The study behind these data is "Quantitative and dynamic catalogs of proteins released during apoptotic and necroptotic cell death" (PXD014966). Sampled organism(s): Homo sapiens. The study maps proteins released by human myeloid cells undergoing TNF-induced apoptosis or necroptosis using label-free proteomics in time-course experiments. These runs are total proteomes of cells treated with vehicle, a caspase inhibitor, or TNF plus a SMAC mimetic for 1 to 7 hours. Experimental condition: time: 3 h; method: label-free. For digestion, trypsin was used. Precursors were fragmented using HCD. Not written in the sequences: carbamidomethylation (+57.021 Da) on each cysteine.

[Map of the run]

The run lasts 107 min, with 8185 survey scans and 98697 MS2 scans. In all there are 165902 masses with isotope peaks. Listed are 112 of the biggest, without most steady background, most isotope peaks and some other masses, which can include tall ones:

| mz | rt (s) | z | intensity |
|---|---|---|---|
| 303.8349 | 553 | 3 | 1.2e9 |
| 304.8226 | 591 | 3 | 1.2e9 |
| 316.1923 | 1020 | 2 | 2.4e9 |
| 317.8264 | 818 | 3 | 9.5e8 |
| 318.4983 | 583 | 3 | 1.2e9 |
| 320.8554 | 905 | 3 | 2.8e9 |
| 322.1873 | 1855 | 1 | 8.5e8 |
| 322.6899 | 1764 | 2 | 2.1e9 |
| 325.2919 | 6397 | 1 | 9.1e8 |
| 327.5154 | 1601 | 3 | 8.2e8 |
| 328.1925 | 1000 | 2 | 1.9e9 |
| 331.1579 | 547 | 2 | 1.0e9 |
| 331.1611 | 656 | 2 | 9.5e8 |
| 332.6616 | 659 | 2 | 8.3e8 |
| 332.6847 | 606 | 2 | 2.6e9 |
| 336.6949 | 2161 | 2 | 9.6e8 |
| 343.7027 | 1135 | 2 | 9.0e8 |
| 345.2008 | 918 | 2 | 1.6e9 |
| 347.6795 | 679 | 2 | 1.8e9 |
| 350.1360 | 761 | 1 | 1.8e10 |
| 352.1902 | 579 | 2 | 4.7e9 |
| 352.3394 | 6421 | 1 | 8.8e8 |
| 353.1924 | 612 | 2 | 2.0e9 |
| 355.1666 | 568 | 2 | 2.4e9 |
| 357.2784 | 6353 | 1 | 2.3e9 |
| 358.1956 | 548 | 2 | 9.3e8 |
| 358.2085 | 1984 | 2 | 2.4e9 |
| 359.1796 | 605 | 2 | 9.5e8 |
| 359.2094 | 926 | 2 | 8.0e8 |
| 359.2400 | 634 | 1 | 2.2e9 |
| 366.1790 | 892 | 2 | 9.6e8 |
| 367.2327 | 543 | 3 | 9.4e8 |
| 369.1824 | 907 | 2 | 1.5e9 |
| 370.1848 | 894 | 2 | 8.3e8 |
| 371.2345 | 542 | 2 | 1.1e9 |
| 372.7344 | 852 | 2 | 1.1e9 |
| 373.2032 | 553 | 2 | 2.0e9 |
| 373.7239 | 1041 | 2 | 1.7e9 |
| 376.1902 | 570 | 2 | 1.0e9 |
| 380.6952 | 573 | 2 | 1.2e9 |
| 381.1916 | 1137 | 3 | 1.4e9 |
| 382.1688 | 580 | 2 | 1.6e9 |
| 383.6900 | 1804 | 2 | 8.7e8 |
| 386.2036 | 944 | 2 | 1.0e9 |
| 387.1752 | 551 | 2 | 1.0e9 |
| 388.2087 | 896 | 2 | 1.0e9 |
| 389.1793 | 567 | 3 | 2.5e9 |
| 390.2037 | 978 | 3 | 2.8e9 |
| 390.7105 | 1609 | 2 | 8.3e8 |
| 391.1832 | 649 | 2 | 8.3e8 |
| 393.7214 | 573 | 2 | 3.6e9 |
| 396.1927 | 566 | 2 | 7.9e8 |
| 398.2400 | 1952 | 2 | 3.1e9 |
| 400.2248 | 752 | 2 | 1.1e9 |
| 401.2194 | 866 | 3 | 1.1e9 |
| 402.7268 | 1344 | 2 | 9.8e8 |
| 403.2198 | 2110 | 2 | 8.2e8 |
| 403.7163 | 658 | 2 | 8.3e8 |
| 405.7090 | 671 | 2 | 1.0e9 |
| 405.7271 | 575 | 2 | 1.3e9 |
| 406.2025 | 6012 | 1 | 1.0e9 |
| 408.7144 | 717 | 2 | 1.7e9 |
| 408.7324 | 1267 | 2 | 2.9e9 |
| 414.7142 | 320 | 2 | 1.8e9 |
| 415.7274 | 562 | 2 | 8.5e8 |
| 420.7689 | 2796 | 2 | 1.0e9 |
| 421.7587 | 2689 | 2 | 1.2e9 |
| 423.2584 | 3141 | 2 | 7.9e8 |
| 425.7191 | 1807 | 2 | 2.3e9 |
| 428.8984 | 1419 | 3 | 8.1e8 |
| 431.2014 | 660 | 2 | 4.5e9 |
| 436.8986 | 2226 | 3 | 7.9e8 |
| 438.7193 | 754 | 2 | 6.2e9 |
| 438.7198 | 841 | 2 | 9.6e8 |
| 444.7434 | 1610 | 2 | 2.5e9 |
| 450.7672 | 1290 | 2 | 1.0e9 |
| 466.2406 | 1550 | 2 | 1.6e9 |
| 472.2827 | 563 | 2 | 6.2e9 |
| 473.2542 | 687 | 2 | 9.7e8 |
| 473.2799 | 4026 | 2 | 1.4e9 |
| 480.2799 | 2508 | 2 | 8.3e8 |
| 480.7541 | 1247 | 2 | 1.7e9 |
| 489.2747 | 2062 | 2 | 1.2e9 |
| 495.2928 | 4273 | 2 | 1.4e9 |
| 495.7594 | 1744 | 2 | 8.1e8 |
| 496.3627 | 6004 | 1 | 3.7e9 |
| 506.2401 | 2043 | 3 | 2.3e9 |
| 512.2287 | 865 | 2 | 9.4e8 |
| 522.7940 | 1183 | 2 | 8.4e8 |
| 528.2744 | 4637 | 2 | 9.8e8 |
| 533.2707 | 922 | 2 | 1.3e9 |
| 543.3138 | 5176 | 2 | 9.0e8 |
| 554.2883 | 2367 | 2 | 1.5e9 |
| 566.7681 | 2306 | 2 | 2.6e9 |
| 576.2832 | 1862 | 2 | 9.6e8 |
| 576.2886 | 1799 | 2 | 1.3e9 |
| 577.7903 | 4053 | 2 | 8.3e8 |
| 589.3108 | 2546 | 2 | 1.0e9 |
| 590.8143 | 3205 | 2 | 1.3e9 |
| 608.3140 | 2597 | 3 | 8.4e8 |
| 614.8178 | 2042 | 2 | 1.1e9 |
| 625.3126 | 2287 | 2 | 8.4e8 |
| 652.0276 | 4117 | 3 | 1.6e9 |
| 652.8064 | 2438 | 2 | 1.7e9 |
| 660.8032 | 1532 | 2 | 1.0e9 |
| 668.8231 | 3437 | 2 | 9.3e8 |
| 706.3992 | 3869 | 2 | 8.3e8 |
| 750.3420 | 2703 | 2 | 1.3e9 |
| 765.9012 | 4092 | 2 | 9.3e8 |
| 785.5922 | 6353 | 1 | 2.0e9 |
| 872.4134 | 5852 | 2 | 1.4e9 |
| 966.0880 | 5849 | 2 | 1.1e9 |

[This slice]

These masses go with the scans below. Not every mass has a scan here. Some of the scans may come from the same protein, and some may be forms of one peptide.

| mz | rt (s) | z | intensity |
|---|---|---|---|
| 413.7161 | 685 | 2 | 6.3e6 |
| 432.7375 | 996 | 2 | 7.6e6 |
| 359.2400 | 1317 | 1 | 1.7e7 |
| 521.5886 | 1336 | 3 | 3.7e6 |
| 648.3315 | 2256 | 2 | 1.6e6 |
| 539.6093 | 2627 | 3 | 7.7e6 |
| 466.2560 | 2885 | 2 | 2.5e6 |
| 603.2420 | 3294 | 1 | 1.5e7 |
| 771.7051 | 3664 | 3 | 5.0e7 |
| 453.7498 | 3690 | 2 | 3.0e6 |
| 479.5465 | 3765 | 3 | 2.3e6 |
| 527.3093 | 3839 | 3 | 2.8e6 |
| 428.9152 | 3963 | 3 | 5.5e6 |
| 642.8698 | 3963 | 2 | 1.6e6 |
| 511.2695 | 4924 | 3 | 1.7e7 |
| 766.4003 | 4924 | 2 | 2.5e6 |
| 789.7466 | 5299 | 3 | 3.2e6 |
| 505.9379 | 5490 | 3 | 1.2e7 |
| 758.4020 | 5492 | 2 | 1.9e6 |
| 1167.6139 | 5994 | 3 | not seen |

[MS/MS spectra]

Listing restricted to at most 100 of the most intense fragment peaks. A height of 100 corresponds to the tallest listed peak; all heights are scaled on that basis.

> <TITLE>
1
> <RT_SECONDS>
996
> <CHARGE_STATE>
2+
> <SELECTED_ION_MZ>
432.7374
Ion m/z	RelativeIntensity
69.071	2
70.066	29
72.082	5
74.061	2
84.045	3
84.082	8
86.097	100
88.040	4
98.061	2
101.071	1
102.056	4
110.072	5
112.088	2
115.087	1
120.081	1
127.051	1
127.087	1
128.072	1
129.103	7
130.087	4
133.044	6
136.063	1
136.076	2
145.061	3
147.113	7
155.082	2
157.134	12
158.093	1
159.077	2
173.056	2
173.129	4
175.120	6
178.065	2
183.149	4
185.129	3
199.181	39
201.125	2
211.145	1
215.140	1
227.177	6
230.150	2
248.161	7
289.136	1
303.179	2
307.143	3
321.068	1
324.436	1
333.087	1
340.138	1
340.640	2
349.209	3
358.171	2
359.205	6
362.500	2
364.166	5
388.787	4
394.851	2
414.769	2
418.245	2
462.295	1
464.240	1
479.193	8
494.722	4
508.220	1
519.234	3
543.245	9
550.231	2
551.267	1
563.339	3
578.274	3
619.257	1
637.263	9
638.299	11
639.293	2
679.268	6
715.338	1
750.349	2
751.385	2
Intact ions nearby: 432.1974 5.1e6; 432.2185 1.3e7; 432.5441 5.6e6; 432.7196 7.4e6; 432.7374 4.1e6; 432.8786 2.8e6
Potential peptides:
* LLSSSETK (very high)
Source protein: Metastasis-associated protein MTA1 (MTA1, Q13330)
Interpreted peaks: y1 (147.113); y2 (248.161); y4 (464.240); y5 (551.267); y6 (638.299); y7 (751.385); b2 (227.177); y1-H2O (129.103); y1-NH3 (130.087); y2-H2O (230.150); a2 (199.181); int LS-CO (173.129); int LS (201.125); immonium T (74.061); immonium E-H2O (84.045); immonium K-NH3 (84.082); immonium L/I (86.097); immonium E (102.056)

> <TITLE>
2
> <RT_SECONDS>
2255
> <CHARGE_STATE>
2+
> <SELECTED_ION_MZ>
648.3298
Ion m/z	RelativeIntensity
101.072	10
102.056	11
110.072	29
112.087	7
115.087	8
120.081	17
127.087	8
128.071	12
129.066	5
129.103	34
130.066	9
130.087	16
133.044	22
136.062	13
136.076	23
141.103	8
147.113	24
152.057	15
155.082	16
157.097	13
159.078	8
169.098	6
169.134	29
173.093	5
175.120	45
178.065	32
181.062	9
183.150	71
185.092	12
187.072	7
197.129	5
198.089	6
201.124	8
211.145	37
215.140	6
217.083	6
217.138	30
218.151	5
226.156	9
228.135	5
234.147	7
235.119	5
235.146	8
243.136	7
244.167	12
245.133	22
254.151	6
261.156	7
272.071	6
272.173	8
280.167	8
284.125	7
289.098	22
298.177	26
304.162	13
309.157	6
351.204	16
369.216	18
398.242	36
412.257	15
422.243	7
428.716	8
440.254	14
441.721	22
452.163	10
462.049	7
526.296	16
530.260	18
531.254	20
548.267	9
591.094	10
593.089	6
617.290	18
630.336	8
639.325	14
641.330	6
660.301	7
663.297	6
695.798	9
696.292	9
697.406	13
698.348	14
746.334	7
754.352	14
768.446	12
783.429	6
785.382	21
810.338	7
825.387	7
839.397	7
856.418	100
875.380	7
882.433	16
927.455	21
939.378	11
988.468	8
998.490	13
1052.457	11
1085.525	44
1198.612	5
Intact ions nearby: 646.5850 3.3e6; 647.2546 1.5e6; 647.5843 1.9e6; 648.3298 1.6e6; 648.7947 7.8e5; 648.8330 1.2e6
Potential peptides:
* PLSAAPVEGSPDR (high)
Source protein: Rab11 family-interacting protein 5 (RAB11FIP5, Q9BXF6)
Interpreted peaks: y1 (175.120); y5 (531.254); y6 (660.301); y8 (856.418); y8²⁺ (428.716); y9 (927.455); y10 (998.490); y11 (1085.525); y12 (1198.612); b2 (211.145); b3 (298.177); b4 (369.216); b5 (440.254); y8-NH3 (839.397); b3-H2O (280.167); b4-H2O (351.204); b5-H2O (422.243); a2 (183.150); a5 (412.257); precursor-H2O²⁺ (639.325); immonium E (102.056); immonium R-NH3 (112.087)

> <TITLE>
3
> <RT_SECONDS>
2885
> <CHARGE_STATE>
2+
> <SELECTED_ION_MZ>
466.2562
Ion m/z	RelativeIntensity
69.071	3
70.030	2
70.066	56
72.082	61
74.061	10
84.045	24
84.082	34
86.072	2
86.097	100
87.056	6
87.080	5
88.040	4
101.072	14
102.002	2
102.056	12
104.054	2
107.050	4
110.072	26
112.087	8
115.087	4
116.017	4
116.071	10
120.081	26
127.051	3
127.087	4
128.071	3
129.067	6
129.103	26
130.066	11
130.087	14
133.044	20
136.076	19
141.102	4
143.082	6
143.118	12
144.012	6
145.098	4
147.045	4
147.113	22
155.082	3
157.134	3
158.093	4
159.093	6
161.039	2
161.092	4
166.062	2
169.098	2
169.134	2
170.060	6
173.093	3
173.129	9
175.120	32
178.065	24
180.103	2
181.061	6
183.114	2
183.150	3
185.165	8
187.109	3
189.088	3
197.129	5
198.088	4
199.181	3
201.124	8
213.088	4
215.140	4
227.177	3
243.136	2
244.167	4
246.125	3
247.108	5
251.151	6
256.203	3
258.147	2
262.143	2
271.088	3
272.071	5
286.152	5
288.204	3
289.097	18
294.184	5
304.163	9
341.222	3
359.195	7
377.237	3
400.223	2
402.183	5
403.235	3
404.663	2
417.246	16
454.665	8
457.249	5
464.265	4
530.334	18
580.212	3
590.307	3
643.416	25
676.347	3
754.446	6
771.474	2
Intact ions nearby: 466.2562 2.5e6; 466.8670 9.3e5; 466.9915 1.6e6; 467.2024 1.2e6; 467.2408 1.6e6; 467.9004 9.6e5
Potential peptides:
* CQLLLER (very high)
Source protein: Exportin-7 (XPO7, Q9UIA9)
Interpreted peaks: y1 (175.120); y2 (304.163); y3 (417.246); y4 (530.334); y5 (643.416); y6 (771.474); b2 (289.097); b3 (402.183); y1-NH3 (158.093); y2-H2O (286.152); y3-NH3 (400.223); y6-NH3 (754.446); y6-H2O²⁺ (377.237); b2-H2O (271.088); b2-NH3 (272.071); a1 (133.044); precursor-H2O²⁺ (457.249); immonium E-H2O (84.045); immonium L/I (86.097); immonium Q (101.072); immonium E (102.056); immonium R-NH3 (112.087)

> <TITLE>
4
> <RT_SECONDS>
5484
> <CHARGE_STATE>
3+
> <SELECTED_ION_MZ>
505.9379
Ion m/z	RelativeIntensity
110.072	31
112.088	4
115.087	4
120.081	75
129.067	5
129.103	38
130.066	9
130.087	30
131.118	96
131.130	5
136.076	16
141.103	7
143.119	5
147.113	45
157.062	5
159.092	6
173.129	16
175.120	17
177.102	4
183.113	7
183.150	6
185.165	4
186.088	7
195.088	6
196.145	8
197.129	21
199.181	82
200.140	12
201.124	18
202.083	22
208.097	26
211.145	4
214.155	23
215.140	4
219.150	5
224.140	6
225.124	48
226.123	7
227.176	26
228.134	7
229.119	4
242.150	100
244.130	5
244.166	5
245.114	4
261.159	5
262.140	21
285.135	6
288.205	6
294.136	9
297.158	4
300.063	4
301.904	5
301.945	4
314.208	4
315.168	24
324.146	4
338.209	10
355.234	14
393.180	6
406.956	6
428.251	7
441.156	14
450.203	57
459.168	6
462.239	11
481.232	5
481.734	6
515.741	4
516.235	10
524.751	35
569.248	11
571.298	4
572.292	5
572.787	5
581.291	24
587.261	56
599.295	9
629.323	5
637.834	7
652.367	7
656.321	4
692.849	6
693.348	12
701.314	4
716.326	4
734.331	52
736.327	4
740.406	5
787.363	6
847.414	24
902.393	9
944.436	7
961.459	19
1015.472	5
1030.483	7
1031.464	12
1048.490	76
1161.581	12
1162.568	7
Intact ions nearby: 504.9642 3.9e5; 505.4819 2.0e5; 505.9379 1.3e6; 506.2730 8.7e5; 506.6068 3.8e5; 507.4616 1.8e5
Potential peptides:
* LQLLSNLFHGMDK (very high)
Source protein: Eukaryotic translation initiation factor 3 subunit M (EIF3M, Q7L2H7)
Interpreted peaks: y1 (147.113); y2 (262.140); y3 (393.180); y4 (450.203); y5 (587.261); y5²⁺ (294.136); y6 (734.331); y7 (847.414); y8 (961.459); y8²⁺ (481.232); y9 (1048.490); y9²⁺ (524.751); y10 (1161.581); y10²⁺ (581.291); y11²⁺ (637.834); b2 (242.150); b3 (355.234); y1-H2O (129.103); y1-NH3 (130.087); y2-H2O (244.130); y2-NH3 (245.114); y5-H2O (569.248); y6-H2O (716.326); y8-NH3 (944.436); y9-H2O (1030.483); y9-NH3 (1031.464); y9-H2O²⁺ (515.741); y9-NH3²⁺ (516.235); y11-NH3²⁺ (629.323); y12-NH3²⁺ (693.348); b2-H2O (224.140); b2-NH3 (225.124); b3-NH3 (338.209); b6-NH3 (652.367); a2 (214.155); int LS-CO (173.129); int LS-H2O (183.113); int HG (195.088); int LL-CO (199.181); int NL-CO (200.140); int LS (201.124); int SN (202.083); int LL (227.176); int NL (228.134); int LF (261.159); int FH (285.135); int LSN-H2O (297.158); int LLS (314.208); int LSN (315.168); int LLSN (428.251); int HGMD (441.156); int SNLF (462.239); immonium H (110.072); immonium F (120.081)

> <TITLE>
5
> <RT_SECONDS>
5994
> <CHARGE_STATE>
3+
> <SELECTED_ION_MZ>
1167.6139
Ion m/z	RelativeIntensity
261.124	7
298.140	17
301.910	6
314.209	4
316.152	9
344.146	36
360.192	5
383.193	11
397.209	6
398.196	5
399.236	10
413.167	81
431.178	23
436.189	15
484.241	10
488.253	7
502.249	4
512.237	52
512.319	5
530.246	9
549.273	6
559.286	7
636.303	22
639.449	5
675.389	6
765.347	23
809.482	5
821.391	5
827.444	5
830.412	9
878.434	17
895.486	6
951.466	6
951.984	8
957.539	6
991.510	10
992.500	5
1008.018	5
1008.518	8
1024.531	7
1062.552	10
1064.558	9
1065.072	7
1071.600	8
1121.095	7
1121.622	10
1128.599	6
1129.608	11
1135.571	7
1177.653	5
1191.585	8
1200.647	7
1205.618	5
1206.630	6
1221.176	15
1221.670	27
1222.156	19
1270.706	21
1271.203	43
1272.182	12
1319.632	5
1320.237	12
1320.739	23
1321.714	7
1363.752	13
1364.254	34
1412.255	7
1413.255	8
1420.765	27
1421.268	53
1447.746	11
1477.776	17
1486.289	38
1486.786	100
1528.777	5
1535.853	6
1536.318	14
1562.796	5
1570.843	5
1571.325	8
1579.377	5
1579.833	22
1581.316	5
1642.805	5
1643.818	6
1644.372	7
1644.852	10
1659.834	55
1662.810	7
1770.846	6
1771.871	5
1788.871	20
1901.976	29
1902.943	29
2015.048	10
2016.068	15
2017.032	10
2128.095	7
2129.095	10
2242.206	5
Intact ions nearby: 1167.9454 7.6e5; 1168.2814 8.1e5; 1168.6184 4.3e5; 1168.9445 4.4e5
Potential peptides:
* DVESVMNSVVSLLLILEPDKQEALIESLCEK (very high)
Source protein: Eukaryotic translation initiation factor 3 subunit M (EIF3M, Q7L2H7)
Interpreted peaks: y3 (436.189); y4 (549.273); y5 (636.303); y6 (765.347); y7 (878.434); y8 (991.510); y9 (1062.552); y10 (1191.585); y11 (1319.632); y12 (1447.746); y13 (1562.796); y14 (1659.834); y14²⁺ (830.412); y15 (1788.871); y16 (1901.976); y16²⁺ (951.466); y17 (2015.048); y17²⁺ (1008.018); y18 (2128.095); y18²⁺ (1064.558); y19²⁺ (1121.095); y20²⁺ (1177.653); y21²⁺ (1221.176); y22²⁺ (1270.706); y23²⁺ (1320.237); y24²⁺ (1363.752); y25²⁺ (1420.765); y26²⁺ (1486.289); y27²⁺ (1535.853); b3 (344.146); b4 (431.178); b5 (530.246); b14 (1486.786); y14-NH3 (1642.805); y15-H2O (1770.846); y15-NH3 (1771.871); y25-NH3²⁺ (1412.255); y26-NH3²⁺ (1477.776); y28-NH3²⁺ (1570.843); b4-H2O (413.167); b5-H2O (512.237); a3 (316.152); a5 (502.249); int SLL (314.209); y17²⁺ iso1 (1008.518); y21²⁺ iso1 (1221.670); y22²⁺ iso1 (1271.203); y23²⁺ iso1 (1320.739); y24²⁺ iso1 (1364.254); y25²⁺ iso1 (1421.268); y14-NH3 iso1 (1643.818); y17 iso1 (2016.068); y18 iso1 (2129.095)

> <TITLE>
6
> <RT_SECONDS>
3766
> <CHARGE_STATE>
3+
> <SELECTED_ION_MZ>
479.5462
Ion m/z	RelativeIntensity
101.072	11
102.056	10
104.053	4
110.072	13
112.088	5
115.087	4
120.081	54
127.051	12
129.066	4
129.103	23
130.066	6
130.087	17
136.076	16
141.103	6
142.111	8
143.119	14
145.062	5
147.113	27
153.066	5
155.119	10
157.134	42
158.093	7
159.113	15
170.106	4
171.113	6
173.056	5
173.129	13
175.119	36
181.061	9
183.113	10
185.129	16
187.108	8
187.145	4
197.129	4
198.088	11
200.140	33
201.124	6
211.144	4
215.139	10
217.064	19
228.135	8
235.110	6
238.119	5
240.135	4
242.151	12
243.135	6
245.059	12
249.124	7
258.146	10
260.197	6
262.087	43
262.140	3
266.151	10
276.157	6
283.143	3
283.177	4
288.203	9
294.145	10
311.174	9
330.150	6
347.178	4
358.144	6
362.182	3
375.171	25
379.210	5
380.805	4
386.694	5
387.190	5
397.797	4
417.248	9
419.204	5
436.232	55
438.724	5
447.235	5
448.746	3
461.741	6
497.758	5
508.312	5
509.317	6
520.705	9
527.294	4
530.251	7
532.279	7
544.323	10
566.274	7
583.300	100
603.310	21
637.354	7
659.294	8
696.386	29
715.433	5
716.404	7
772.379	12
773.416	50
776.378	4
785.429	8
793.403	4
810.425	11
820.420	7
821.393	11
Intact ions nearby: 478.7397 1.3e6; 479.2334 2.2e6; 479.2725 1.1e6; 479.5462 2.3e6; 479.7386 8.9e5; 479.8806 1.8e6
Potential peptides: no peptide assigned
A peptide near this m/z would explain some peaks: M[Oxidation]NIFGGFR, charge 2, m/z 479.24; its peaks: y1 (175.119); b2 (262.087); b3 (375.171); y3 (379.210); y4 (436.232); y5 (583.300); y6 (696.386); y7 (810.425)

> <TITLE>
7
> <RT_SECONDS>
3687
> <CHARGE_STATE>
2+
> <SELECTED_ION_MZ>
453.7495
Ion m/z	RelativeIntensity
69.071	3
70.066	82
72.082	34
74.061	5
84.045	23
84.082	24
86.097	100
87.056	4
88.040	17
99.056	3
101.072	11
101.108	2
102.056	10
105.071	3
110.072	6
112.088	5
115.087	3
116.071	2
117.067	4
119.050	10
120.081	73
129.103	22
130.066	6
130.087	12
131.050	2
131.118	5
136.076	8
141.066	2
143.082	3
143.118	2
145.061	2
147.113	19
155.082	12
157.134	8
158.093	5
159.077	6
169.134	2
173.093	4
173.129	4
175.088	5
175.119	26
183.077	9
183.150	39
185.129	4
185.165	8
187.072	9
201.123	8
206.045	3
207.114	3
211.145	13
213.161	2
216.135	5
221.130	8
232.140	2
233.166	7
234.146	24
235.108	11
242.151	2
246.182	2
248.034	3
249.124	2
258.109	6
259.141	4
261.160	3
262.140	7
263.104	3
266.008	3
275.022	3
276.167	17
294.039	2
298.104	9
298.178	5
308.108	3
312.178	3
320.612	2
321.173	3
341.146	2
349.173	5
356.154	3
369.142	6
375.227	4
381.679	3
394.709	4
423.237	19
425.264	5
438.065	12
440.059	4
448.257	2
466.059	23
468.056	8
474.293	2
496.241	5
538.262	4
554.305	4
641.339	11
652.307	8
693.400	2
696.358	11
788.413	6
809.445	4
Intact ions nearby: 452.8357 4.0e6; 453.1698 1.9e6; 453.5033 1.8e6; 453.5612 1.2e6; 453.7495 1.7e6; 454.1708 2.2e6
Potential peptides:
* PLSLFDSK (high)
Source protein: Rab3 GTPase-activating protein non-catalytic subunit (RAB3GAP2, Q9H2M9)
Interpreted peaks: y1 (147.113); y2 (234.146); y3 (349.173); y4 (496.241); y6 (696.358); y7 (809.445); b2 (211.145); b3 (298.178); y1-H2O (129.103); y1-NH3 (130.087); y2-H2O (216.135); a2 (183.150); int LS-CO (173.129); int LS (201.123); int LF-CO (233.166); int FD-CO (235.108); int LF (261.160); int FD (263.104); immonium P (70.066); immonium K-NH3 (84.082); immonium L/I (86.097); immonium D (88.040); immonium K (101.108); immonium F (120.081)

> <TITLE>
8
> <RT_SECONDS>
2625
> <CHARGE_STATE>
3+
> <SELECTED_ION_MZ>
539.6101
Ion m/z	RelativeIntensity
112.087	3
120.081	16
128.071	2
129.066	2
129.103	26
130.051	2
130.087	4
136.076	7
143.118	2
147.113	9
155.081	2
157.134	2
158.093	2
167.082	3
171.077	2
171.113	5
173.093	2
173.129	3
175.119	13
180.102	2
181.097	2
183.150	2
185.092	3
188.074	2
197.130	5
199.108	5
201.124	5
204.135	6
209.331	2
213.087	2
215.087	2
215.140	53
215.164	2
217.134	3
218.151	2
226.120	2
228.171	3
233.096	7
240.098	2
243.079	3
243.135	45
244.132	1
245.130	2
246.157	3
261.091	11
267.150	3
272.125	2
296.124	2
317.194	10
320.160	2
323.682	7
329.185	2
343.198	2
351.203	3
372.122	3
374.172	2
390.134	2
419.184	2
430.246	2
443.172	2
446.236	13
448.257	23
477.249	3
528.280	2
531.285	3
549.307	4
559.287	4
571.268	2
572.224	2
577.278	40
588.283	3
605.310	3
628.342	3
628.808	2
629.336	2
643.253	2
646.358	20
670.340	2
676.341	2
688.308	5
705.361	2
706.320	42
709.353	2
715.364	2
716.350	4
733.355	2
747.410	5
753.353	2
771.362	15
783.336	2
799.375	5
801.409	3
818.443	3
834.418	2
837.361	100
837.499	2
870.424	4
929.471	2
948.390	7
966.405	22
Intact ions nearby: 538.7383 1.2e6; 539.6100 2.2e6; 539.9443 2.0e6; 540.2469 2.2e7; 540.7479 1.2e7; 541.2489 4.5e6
Potential peptides:
* VKDPTEEATPTPFGK (very high)
Source protein: Rab3 GTPase-activating protein non-catalytic subunit (RAB3GAP2, Q9H2M9)
Interpreted peaks: y1 (147.113); y2 (204.135); y3 (351.203); y4 (448.257); y5 (549.307); y6 (646.358); y6²⁺ (323.682); y7 (747.410); y8 (818.443); b2 (228.171); b3 (343.198); b6 (670.340); b8 (870.424); y1-H2O (129.103); y1-NH3 (130.087); y4-H2O (430.246); y6-H2O (628.342); y6-NH3 (629.336); y8-NH3 (801.409); y9-H2O (929.471); y12-H2O²⁺ (628.808); immonium F (120.081)
Further peaks fit a co-eluting peptide: LEMEMEAAR, charge 2, m/z 540.25; its peaks: y1 (175.119); b2 (243.135); y2 (246.157); y3 (317.194); b3 (374.172); y4 (446.236); y5 (577.278); y6 (706.320); y7 (837.361); y8 (966.405)

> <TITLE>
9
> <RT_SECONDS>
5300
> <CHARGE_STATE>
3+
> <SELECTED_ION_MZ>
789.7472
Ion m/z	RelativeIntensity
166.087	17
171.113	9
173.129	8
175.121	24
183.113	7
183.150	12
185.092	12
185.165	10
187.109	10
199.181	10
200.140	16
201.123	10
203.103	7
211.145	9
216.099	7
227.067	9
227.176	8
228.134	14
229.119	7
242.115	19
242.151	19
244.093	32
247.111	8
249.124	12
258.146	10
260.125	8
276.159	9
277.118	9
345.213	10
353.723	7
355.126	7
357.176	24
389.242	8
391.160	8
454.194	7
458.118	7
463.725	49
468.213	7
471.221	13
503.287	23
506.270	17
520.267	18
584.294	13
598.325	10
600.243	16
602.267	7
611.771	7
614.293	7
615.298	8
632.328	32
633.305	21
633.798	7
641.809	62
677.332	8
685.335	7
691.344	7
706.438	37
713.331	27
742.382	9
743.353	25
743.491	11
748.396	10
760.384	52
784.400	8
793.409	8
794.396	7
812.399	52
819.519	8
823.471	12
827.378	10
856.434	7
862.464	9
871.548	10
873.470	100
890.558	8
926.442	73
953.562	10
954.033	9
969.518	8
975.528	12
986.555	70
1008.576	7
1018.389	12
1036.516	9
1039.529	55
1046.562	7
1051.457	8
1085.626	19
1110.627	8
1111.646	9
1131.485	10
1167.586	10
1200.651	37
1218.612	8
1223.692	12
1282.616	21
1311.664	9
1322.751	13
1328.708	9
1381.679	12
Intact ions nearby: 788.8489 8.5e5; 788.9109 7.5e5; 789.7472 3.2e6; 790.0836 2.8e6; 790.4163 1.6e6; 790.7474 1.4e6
Potential peptides:
* VM[Oxidation]DTHLVNIQDVILQENLEK (very high)
Source protein: TBC1 domain family member 5 (TBC1D5, Q92609)
Interpreted peaks: y2 (276.159); y3 (389.242); y4 (503.287); y5 (632.328); y6 (760.384); y7 (873.470); y8 (986.555); y9 (1085.626); y10 (1200.651); y11 (1328.708); b2 (247.111); b5 (600.243); b6 (713.331); b7 (812.399); b8 (926.442); b8²⁺ (463.725); b9 (1039.529); b9²⁺ (520.267); b10 (1167.586); b10²⁺ (584.294); b11 (1282.616); b11²⁺ (641.809); b12 (1381.679); b12²⁺ (691.344); y2-H2O (258.146); y5-NH3 (615.298); y6-H2O (742.382); y6-NH3 (743.353); y8-NH3 (969.518); b2-CH4SO (183.113); b7-CH4SO (748.396); b7-H2O (794.396); b9-CH4SO (975.528); b11-CH4SO (1218.612); a6 (685.335); a7 (784.400); int IL-CO (199.181); int NI-CO (200.140); int QD-CO (216.099); int IL (227.176); int NI (228.134); int IQ (242.151); int QD (244.093); int IQD (357.176); int NIQD (471.221)

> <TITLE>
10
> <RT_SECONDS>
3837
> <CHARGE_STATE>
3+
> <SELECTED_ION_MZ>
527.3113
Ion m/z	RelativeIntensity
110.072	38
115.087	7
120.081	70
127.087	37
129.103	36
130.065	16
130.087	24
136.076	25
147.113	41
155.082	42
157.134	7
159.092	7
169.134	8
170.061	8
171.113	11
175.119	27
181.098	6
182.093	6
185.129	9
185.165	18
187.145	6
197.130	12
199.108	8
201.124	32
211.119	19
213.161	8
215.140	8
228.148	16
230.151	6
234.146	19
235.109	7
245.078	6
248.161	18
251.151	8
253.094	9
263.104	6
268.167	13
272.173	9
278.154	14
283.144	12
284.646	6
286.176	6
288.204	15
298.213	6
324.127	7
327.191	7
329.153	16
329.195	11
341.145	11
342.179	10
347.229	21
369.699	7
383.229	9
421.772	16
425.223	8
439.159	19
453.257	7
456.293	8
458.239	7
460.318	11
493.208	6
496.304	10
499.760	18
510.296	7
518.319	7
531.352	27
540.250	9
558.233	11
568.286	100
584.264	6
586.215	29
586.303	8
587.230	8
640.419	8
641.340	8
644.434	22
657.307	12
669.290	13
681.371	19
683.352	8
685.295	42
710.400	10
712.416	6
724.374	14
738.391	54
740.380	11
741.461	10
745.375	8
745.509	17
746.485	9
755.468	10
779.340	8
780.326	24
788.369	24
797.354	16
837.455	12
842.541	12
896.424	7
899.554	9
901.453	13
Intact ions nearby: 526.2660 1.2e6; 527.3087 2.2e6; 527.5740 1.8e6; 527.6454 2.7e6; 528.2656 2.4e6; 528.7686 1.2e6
Potential peptides:
* ARPQDLGPTIAIVTK (very high)
Source protein: TBC1 domain family member 5 (TBC1D5, Q92609)
Interpreted peaks: y1 (147.113); y2 (248.161); y3 (347.229); y4 (460.318); y5 (531.352); y6 (644.434); y8 (842.541); y8²⁺ (421.772); y9 (899.554); b2 (228.148); b4 (453.257); b5 (568.286); b5²⁺ (284.646); b6 (681.371); b7 (738.391); b7²⁺ (369.699); y1-H2O (129.103); y1-NH3 (130.087); y2-H2O (230.151); b2-NH3 (211.119); a7 (710.400); int LGP (268.167); int TIA (286.176); int IAI (298.213); int PQD (341.145); int PTIA (383.229)

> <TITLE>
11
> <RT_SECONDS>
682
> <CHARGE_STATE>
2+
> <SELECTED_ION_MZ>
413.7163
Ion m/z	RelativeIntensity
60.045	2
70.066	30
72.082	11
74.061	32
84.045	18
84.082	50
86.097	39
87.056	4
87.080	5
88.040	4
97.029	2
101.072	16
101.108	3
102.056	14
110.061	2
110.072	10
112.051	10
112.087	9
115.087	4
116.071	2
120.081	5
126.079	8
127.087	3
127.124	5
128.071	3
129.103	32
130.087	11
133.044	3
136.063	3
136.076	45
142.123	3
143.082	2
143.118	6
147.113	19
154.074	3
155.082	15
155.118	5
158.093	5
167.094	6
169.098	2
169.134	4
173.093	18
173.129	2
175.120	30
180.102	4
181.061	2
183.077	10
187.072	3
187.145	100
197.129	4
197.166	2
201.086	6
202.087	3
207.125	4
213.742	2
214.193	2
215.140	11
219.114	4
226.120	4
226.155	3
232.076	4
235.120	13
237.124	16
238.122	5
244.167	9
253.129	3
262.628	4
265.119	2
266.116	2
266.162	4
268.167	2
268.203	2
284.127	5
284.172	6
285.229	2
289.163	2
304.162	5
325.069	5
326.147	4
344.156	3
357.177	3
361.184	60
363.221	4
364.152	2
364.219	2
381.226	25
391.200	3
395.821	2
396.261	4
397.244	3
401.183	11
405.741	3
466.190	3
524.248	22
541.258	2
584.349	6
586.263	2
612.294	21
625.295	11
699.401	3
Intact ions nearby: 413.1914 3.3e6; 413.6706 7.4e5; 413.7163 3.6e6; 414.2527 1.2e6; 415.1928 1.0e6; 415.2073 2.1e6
Potential peptides:
* TIACPHK (very high)
Source protein: Transcriptional repressor protein YY1 (YY1, P25490)
Interpreted peaks: y1 (147.113); y2 (284.172); y3 (381.226); y4 (541.258); y5 (612.294); b2 (215.140); y1-H2O (129.103); y1-NH3 (130.087); y2-H2O (266.162); b2-H2O (197.129); b3-H2O (268.167); a1 (74.061); a2 (187.145); int ACPH (466.190); immonium P (70.066); immonium K-NH3 (84.082); immonium L/I (86.097); immonium K (101.108); immonium H (110.072); immonium C(cam) (133.044)

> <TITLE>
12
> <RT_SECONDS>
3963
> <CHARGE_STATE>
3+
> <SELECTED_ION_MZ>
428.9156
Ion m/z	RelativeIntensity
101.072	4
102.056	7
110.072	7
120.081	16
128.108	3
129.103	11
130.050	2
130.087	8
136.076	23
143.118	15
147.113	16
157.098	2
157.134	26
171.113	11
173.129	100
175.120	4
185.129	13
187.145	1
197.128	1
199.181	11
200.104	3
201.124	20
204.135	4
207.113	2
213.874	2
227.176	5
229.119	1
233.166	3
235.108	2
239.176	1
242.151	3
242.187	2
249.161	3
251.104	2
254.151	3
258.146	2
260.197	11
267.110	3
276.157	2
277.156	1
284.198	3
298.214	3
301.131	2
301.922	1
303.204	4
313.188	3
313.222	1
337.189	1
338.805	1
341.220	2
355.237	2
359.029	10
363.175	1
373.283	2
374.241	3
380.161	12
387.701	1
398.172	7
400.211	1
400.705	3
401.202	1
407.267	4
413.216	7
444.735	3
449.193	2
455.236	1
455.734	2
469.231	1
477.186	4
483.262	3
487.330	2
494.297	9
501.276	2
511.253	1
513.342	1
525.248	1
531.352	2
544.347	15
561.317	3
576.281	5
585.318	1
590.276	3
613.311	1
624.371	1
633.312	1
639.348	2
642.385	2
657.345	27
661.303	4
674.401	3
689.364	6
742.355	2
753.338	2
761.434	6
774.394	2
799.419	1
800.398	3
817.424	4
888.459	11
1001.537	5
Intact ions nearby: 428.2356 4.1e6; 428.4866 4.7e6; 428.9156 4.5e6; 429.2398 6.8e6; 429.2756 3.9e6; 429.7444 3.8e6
Potential peptides:
* VAILAQLYHEK (very high)
Source protein: Coiled-coil domain-containing protein 97 (CCDC97, Q96F63)
Interpreted peaks: y1 (147.113); y2 (276.157); y3 (413.216); y3²⁺ (207.113); y4 (576.281); y5 (689.364); y6 (817.424); y7 (888.459); y7²⁺ (444.735); y8 (1001.537); y8²⁺ (501.276); b2 (171.113); b3 (284.198); y1-H2O (129.103); y1-NH3 (130.087); y2-H2O (258.146); y6-H2O (799.419); y6-NH3 (800.398); y6-H2O²⁺ (400.211); y6-NH3²⁺ (400.705); a2 (143.118); int AIL (298.214); int LAQ (313.188); immonium Q (101.072); immonium E (102.056); immonium H (110.072); immonium Y (136.076)

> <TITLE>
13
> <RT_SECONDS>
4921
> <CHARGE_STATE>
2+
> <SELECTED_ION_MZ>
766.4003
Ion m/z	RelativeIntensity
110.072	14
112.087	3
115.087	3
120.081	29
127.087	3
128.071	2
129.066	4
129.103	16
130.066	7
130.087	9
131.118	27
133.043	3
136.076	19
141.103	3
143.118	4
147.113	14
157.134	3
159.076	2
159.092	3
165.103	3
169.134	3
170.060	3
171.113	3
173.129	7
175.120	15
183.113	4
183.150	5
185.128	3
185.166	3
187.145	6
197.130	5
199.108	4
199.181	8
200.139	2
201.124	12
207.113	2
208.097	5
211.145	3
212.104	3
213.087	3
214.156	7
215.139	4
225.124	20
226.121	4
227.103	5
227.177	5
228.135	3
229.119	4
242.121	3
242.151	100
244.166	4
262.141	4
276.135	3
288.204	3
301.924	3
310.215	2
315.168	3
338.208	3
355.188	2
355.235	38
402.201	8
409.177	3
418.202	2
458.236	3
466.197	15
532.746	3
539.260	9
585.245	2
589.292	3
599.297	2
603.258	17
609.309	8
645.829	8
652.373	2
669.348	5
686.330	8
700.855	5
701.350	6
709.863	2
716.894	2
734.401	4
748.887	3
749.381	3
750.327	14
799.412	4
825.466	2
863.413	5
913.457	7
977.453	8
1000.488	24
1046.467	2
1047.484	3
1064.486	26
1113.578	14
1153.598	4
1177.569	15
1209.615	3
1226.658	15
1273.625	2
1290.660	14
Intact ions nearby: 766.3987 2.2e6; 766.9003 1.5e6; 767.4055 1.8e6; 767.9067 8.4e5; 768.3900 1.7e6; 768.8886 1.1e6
Against scan 4, this peptide measures about 15.99 Da heavier. The peaks in common include that scan's b2, b3, y1 and y2. Moved by the same mass: that scan's y3 to 409.177, y4 to 466.197, y5 to 603.258, y6 to 750.327, y7 to 863.413.
Potential peptides:
* LQLLSNLFHGM[Oxidation]DK (very high)
Source protein: Eukaryotic translation initiation factor 3 subunit M (EIF3M, Q7L2H7)
Interpreted peaks: y1 (147.113); y2 (262.141); y3 (409.177); y4 (466.197); y5 (603.258); y6 (750.327); y7 (863.413); y8 (977.453); y9 (1064.486); y9²⁺ (532.746); y10 (1177.569); y10²⁺ (589.292); y11 (1290.660); y11²⁺ (645.829); y12²⁺ (709.863); b2 (242.151); b3 (355.235); y1-H2O (129.103); y1-NH3 (130.087); y4-CH4SO (402.201); y5-CH4SO (539.260); y5-H2O (585.245); y6-CH4SO (686.330); y7-CH4SO (799.412); y8-CH4SO (913.457); y9-CH4SO (1000.488); y9-H2O (1046.467); y10-CH4SO (1113.578); y11-CH4SO (1226.658); y11-NH3 (1273.625); y12-H2O²⁺ (700.855); y12-NH3²⁺ (701.350); b2-NH3 (225.124); b3-NH3 (338.208); b6-NH3 (652.373); a2 (214.156); precursor-CH4SO²⁺ (734.401); int LS-CO (173.129); int LS-H2O (183.113); int LL-CO (199.181); int NL-CO (200.139); int LS (201.124); int LL (227.177); int NL (228.135); int LSN (315.168); immonium H (110.072); immonium F (120.081)

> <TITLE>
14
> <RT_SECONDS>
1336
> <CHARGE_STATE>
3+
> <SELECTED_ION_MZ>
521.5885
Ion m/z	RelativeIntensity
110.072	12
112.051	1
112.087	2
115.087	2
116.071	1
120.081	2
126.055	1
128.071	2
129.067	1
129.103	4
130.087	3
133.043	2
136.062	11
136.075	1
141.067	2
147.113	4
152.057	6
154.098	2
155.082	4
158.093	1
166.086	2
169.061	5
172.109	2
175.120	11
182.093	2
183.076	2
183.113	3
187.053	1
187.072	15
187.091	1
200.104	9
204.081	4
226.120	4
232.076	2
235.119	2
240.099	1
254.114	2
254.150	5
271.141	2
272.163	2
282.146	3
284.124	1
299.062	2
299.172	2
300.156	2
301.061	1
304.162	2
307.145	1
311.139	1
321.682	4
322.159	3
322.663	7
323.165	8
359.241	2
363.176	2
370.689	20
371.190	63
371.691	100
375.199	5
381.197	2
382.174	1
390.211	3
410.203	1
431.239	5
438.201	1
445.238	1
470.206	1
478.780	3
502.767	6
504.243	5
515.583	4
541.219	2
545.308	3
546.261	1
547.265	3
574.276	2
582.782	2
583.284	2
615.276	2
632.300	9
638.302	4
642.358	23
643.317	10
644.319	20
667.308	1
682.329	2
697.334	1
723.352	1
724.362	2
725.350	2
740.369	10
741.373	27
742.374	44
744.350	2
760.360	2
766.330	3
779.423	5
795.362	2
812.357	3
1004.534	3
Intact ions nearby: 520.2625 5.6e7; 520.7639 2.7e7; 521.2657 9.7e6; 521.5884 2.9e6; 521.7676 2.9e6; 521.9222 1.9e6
Potential peptides:
* QAAQCPQHPGEALR (very high)
Source protein: E3 ubiquitin-protein ligase TRIM56 (TRIM56, Q9BRZ2)
Interpreted peaks: y1 (175.120); y3 (359.241); y5 (545.308); y6 (642.358); y6²⁺ (321.682); y7 (779.423); y7²⁺ (390.211); y9 (1004.534); y9²⁺ (502.767); y10²⁺ (582.782); y12²⁺ (682.329); b2 (200.104); b3 (271.141); y1-NH3 (158.093); y8-H2O²⁺ (445.238); y10-NH3²⁺ (574.276); y11-NH3²⁺ (638.302); b2-H2O (182.093); b2-NH3 (183.076); b3-NH3 (254.114); b4-NH3 (382.174); b5-H2O (541.219); b7-H2O (766.330); a2 (172.109); precursor-H2O³⁺ (515.583); immonium H (110.072); immonium R-NH3 (112.087); immonium C(cam) (133.043); y10²⁺ iso1 (583.284)
Further peaks fit a co-eluting peptide: EGIPPDQQR, charge 2, m/z 520.26; its peaks: b2 (187.072); b3 (300.156); y3 (431.239); y4 (546.261); y5 (643.317); y6 (740.369)

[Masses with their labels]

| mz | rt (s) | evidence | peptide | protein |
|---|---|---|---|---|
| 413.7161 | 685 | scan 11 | TIACPHK | YY1 |
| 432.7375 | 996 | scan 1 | LLSSSETK | MTA1 |
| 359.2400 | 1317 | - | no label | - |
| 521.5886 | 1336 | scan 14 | QAAQCPQHPGEALR | TRIM56 |
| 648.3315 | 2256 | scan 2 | PLSAAPVEGSPDR | RAB11FIP5 |
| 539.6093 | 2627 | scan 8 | VKDPTEEATPTPFGK | RAB3GAP2 |
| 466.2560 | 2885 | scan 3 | CQLLLER | XPO7 |
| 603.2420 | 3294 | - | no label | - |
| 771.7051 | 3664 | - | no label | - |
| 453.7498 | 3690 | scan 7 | PLSLFDSK | RAB3GAP2 |
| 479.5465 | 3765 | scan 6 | no label | - |
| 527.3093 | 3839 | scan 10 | ARPQDLGPTIAIVTK | TBC1D5 |
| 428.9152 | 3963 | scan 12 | VAILAQLYHEK | CCDC97 |
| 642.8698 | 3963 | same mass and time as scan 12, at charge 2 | VAILAQLYHEK | CCDC97 |
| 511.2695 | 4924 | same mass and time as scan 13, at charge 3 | LQLLSNLFHGM[Oxidation]DK | EIF3M |
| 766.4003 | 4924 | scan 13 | LQLLSNLFHGM[Oxidation]DK | EIF3M |
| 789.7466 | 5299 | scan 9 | VM[Oxidation]DTHLVNIQDVILQENLEK | TBC1D5 |
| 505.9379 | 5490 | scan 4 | LQLLSNLFHGMDK | EIF3M |
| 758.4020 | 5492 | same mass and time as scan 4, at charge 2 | LQLLSNLFHGMDK | EIF3M |
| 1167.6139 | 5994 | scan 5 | DVESVMNSVVSLLLILEPDKQEALIESLCEK | EIF3M |

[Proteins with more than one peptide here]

- Scans 4, 5 and 13: 2 peptides of Eukaryotic translation initiation factor 3 subunit M (EIF3M, Q7L2H7). These scans cover residues 59-89 and 103-115 of its 374 residues.
- Scans 7 and 8: 2 peptides of Rab3 GTPase-activating protein non-catalytic subunit (RAB3GAP2, Q9H2M9). These scans cover residues 1178-1185 and 1234-1248 of its 1393 residues.
- Scans 9 and 10: 2 peptides of TBC1 domain family member 5 (TBC1D5, Q92609). These scans cover residues 286-300 and 612-631 of its 795 residues.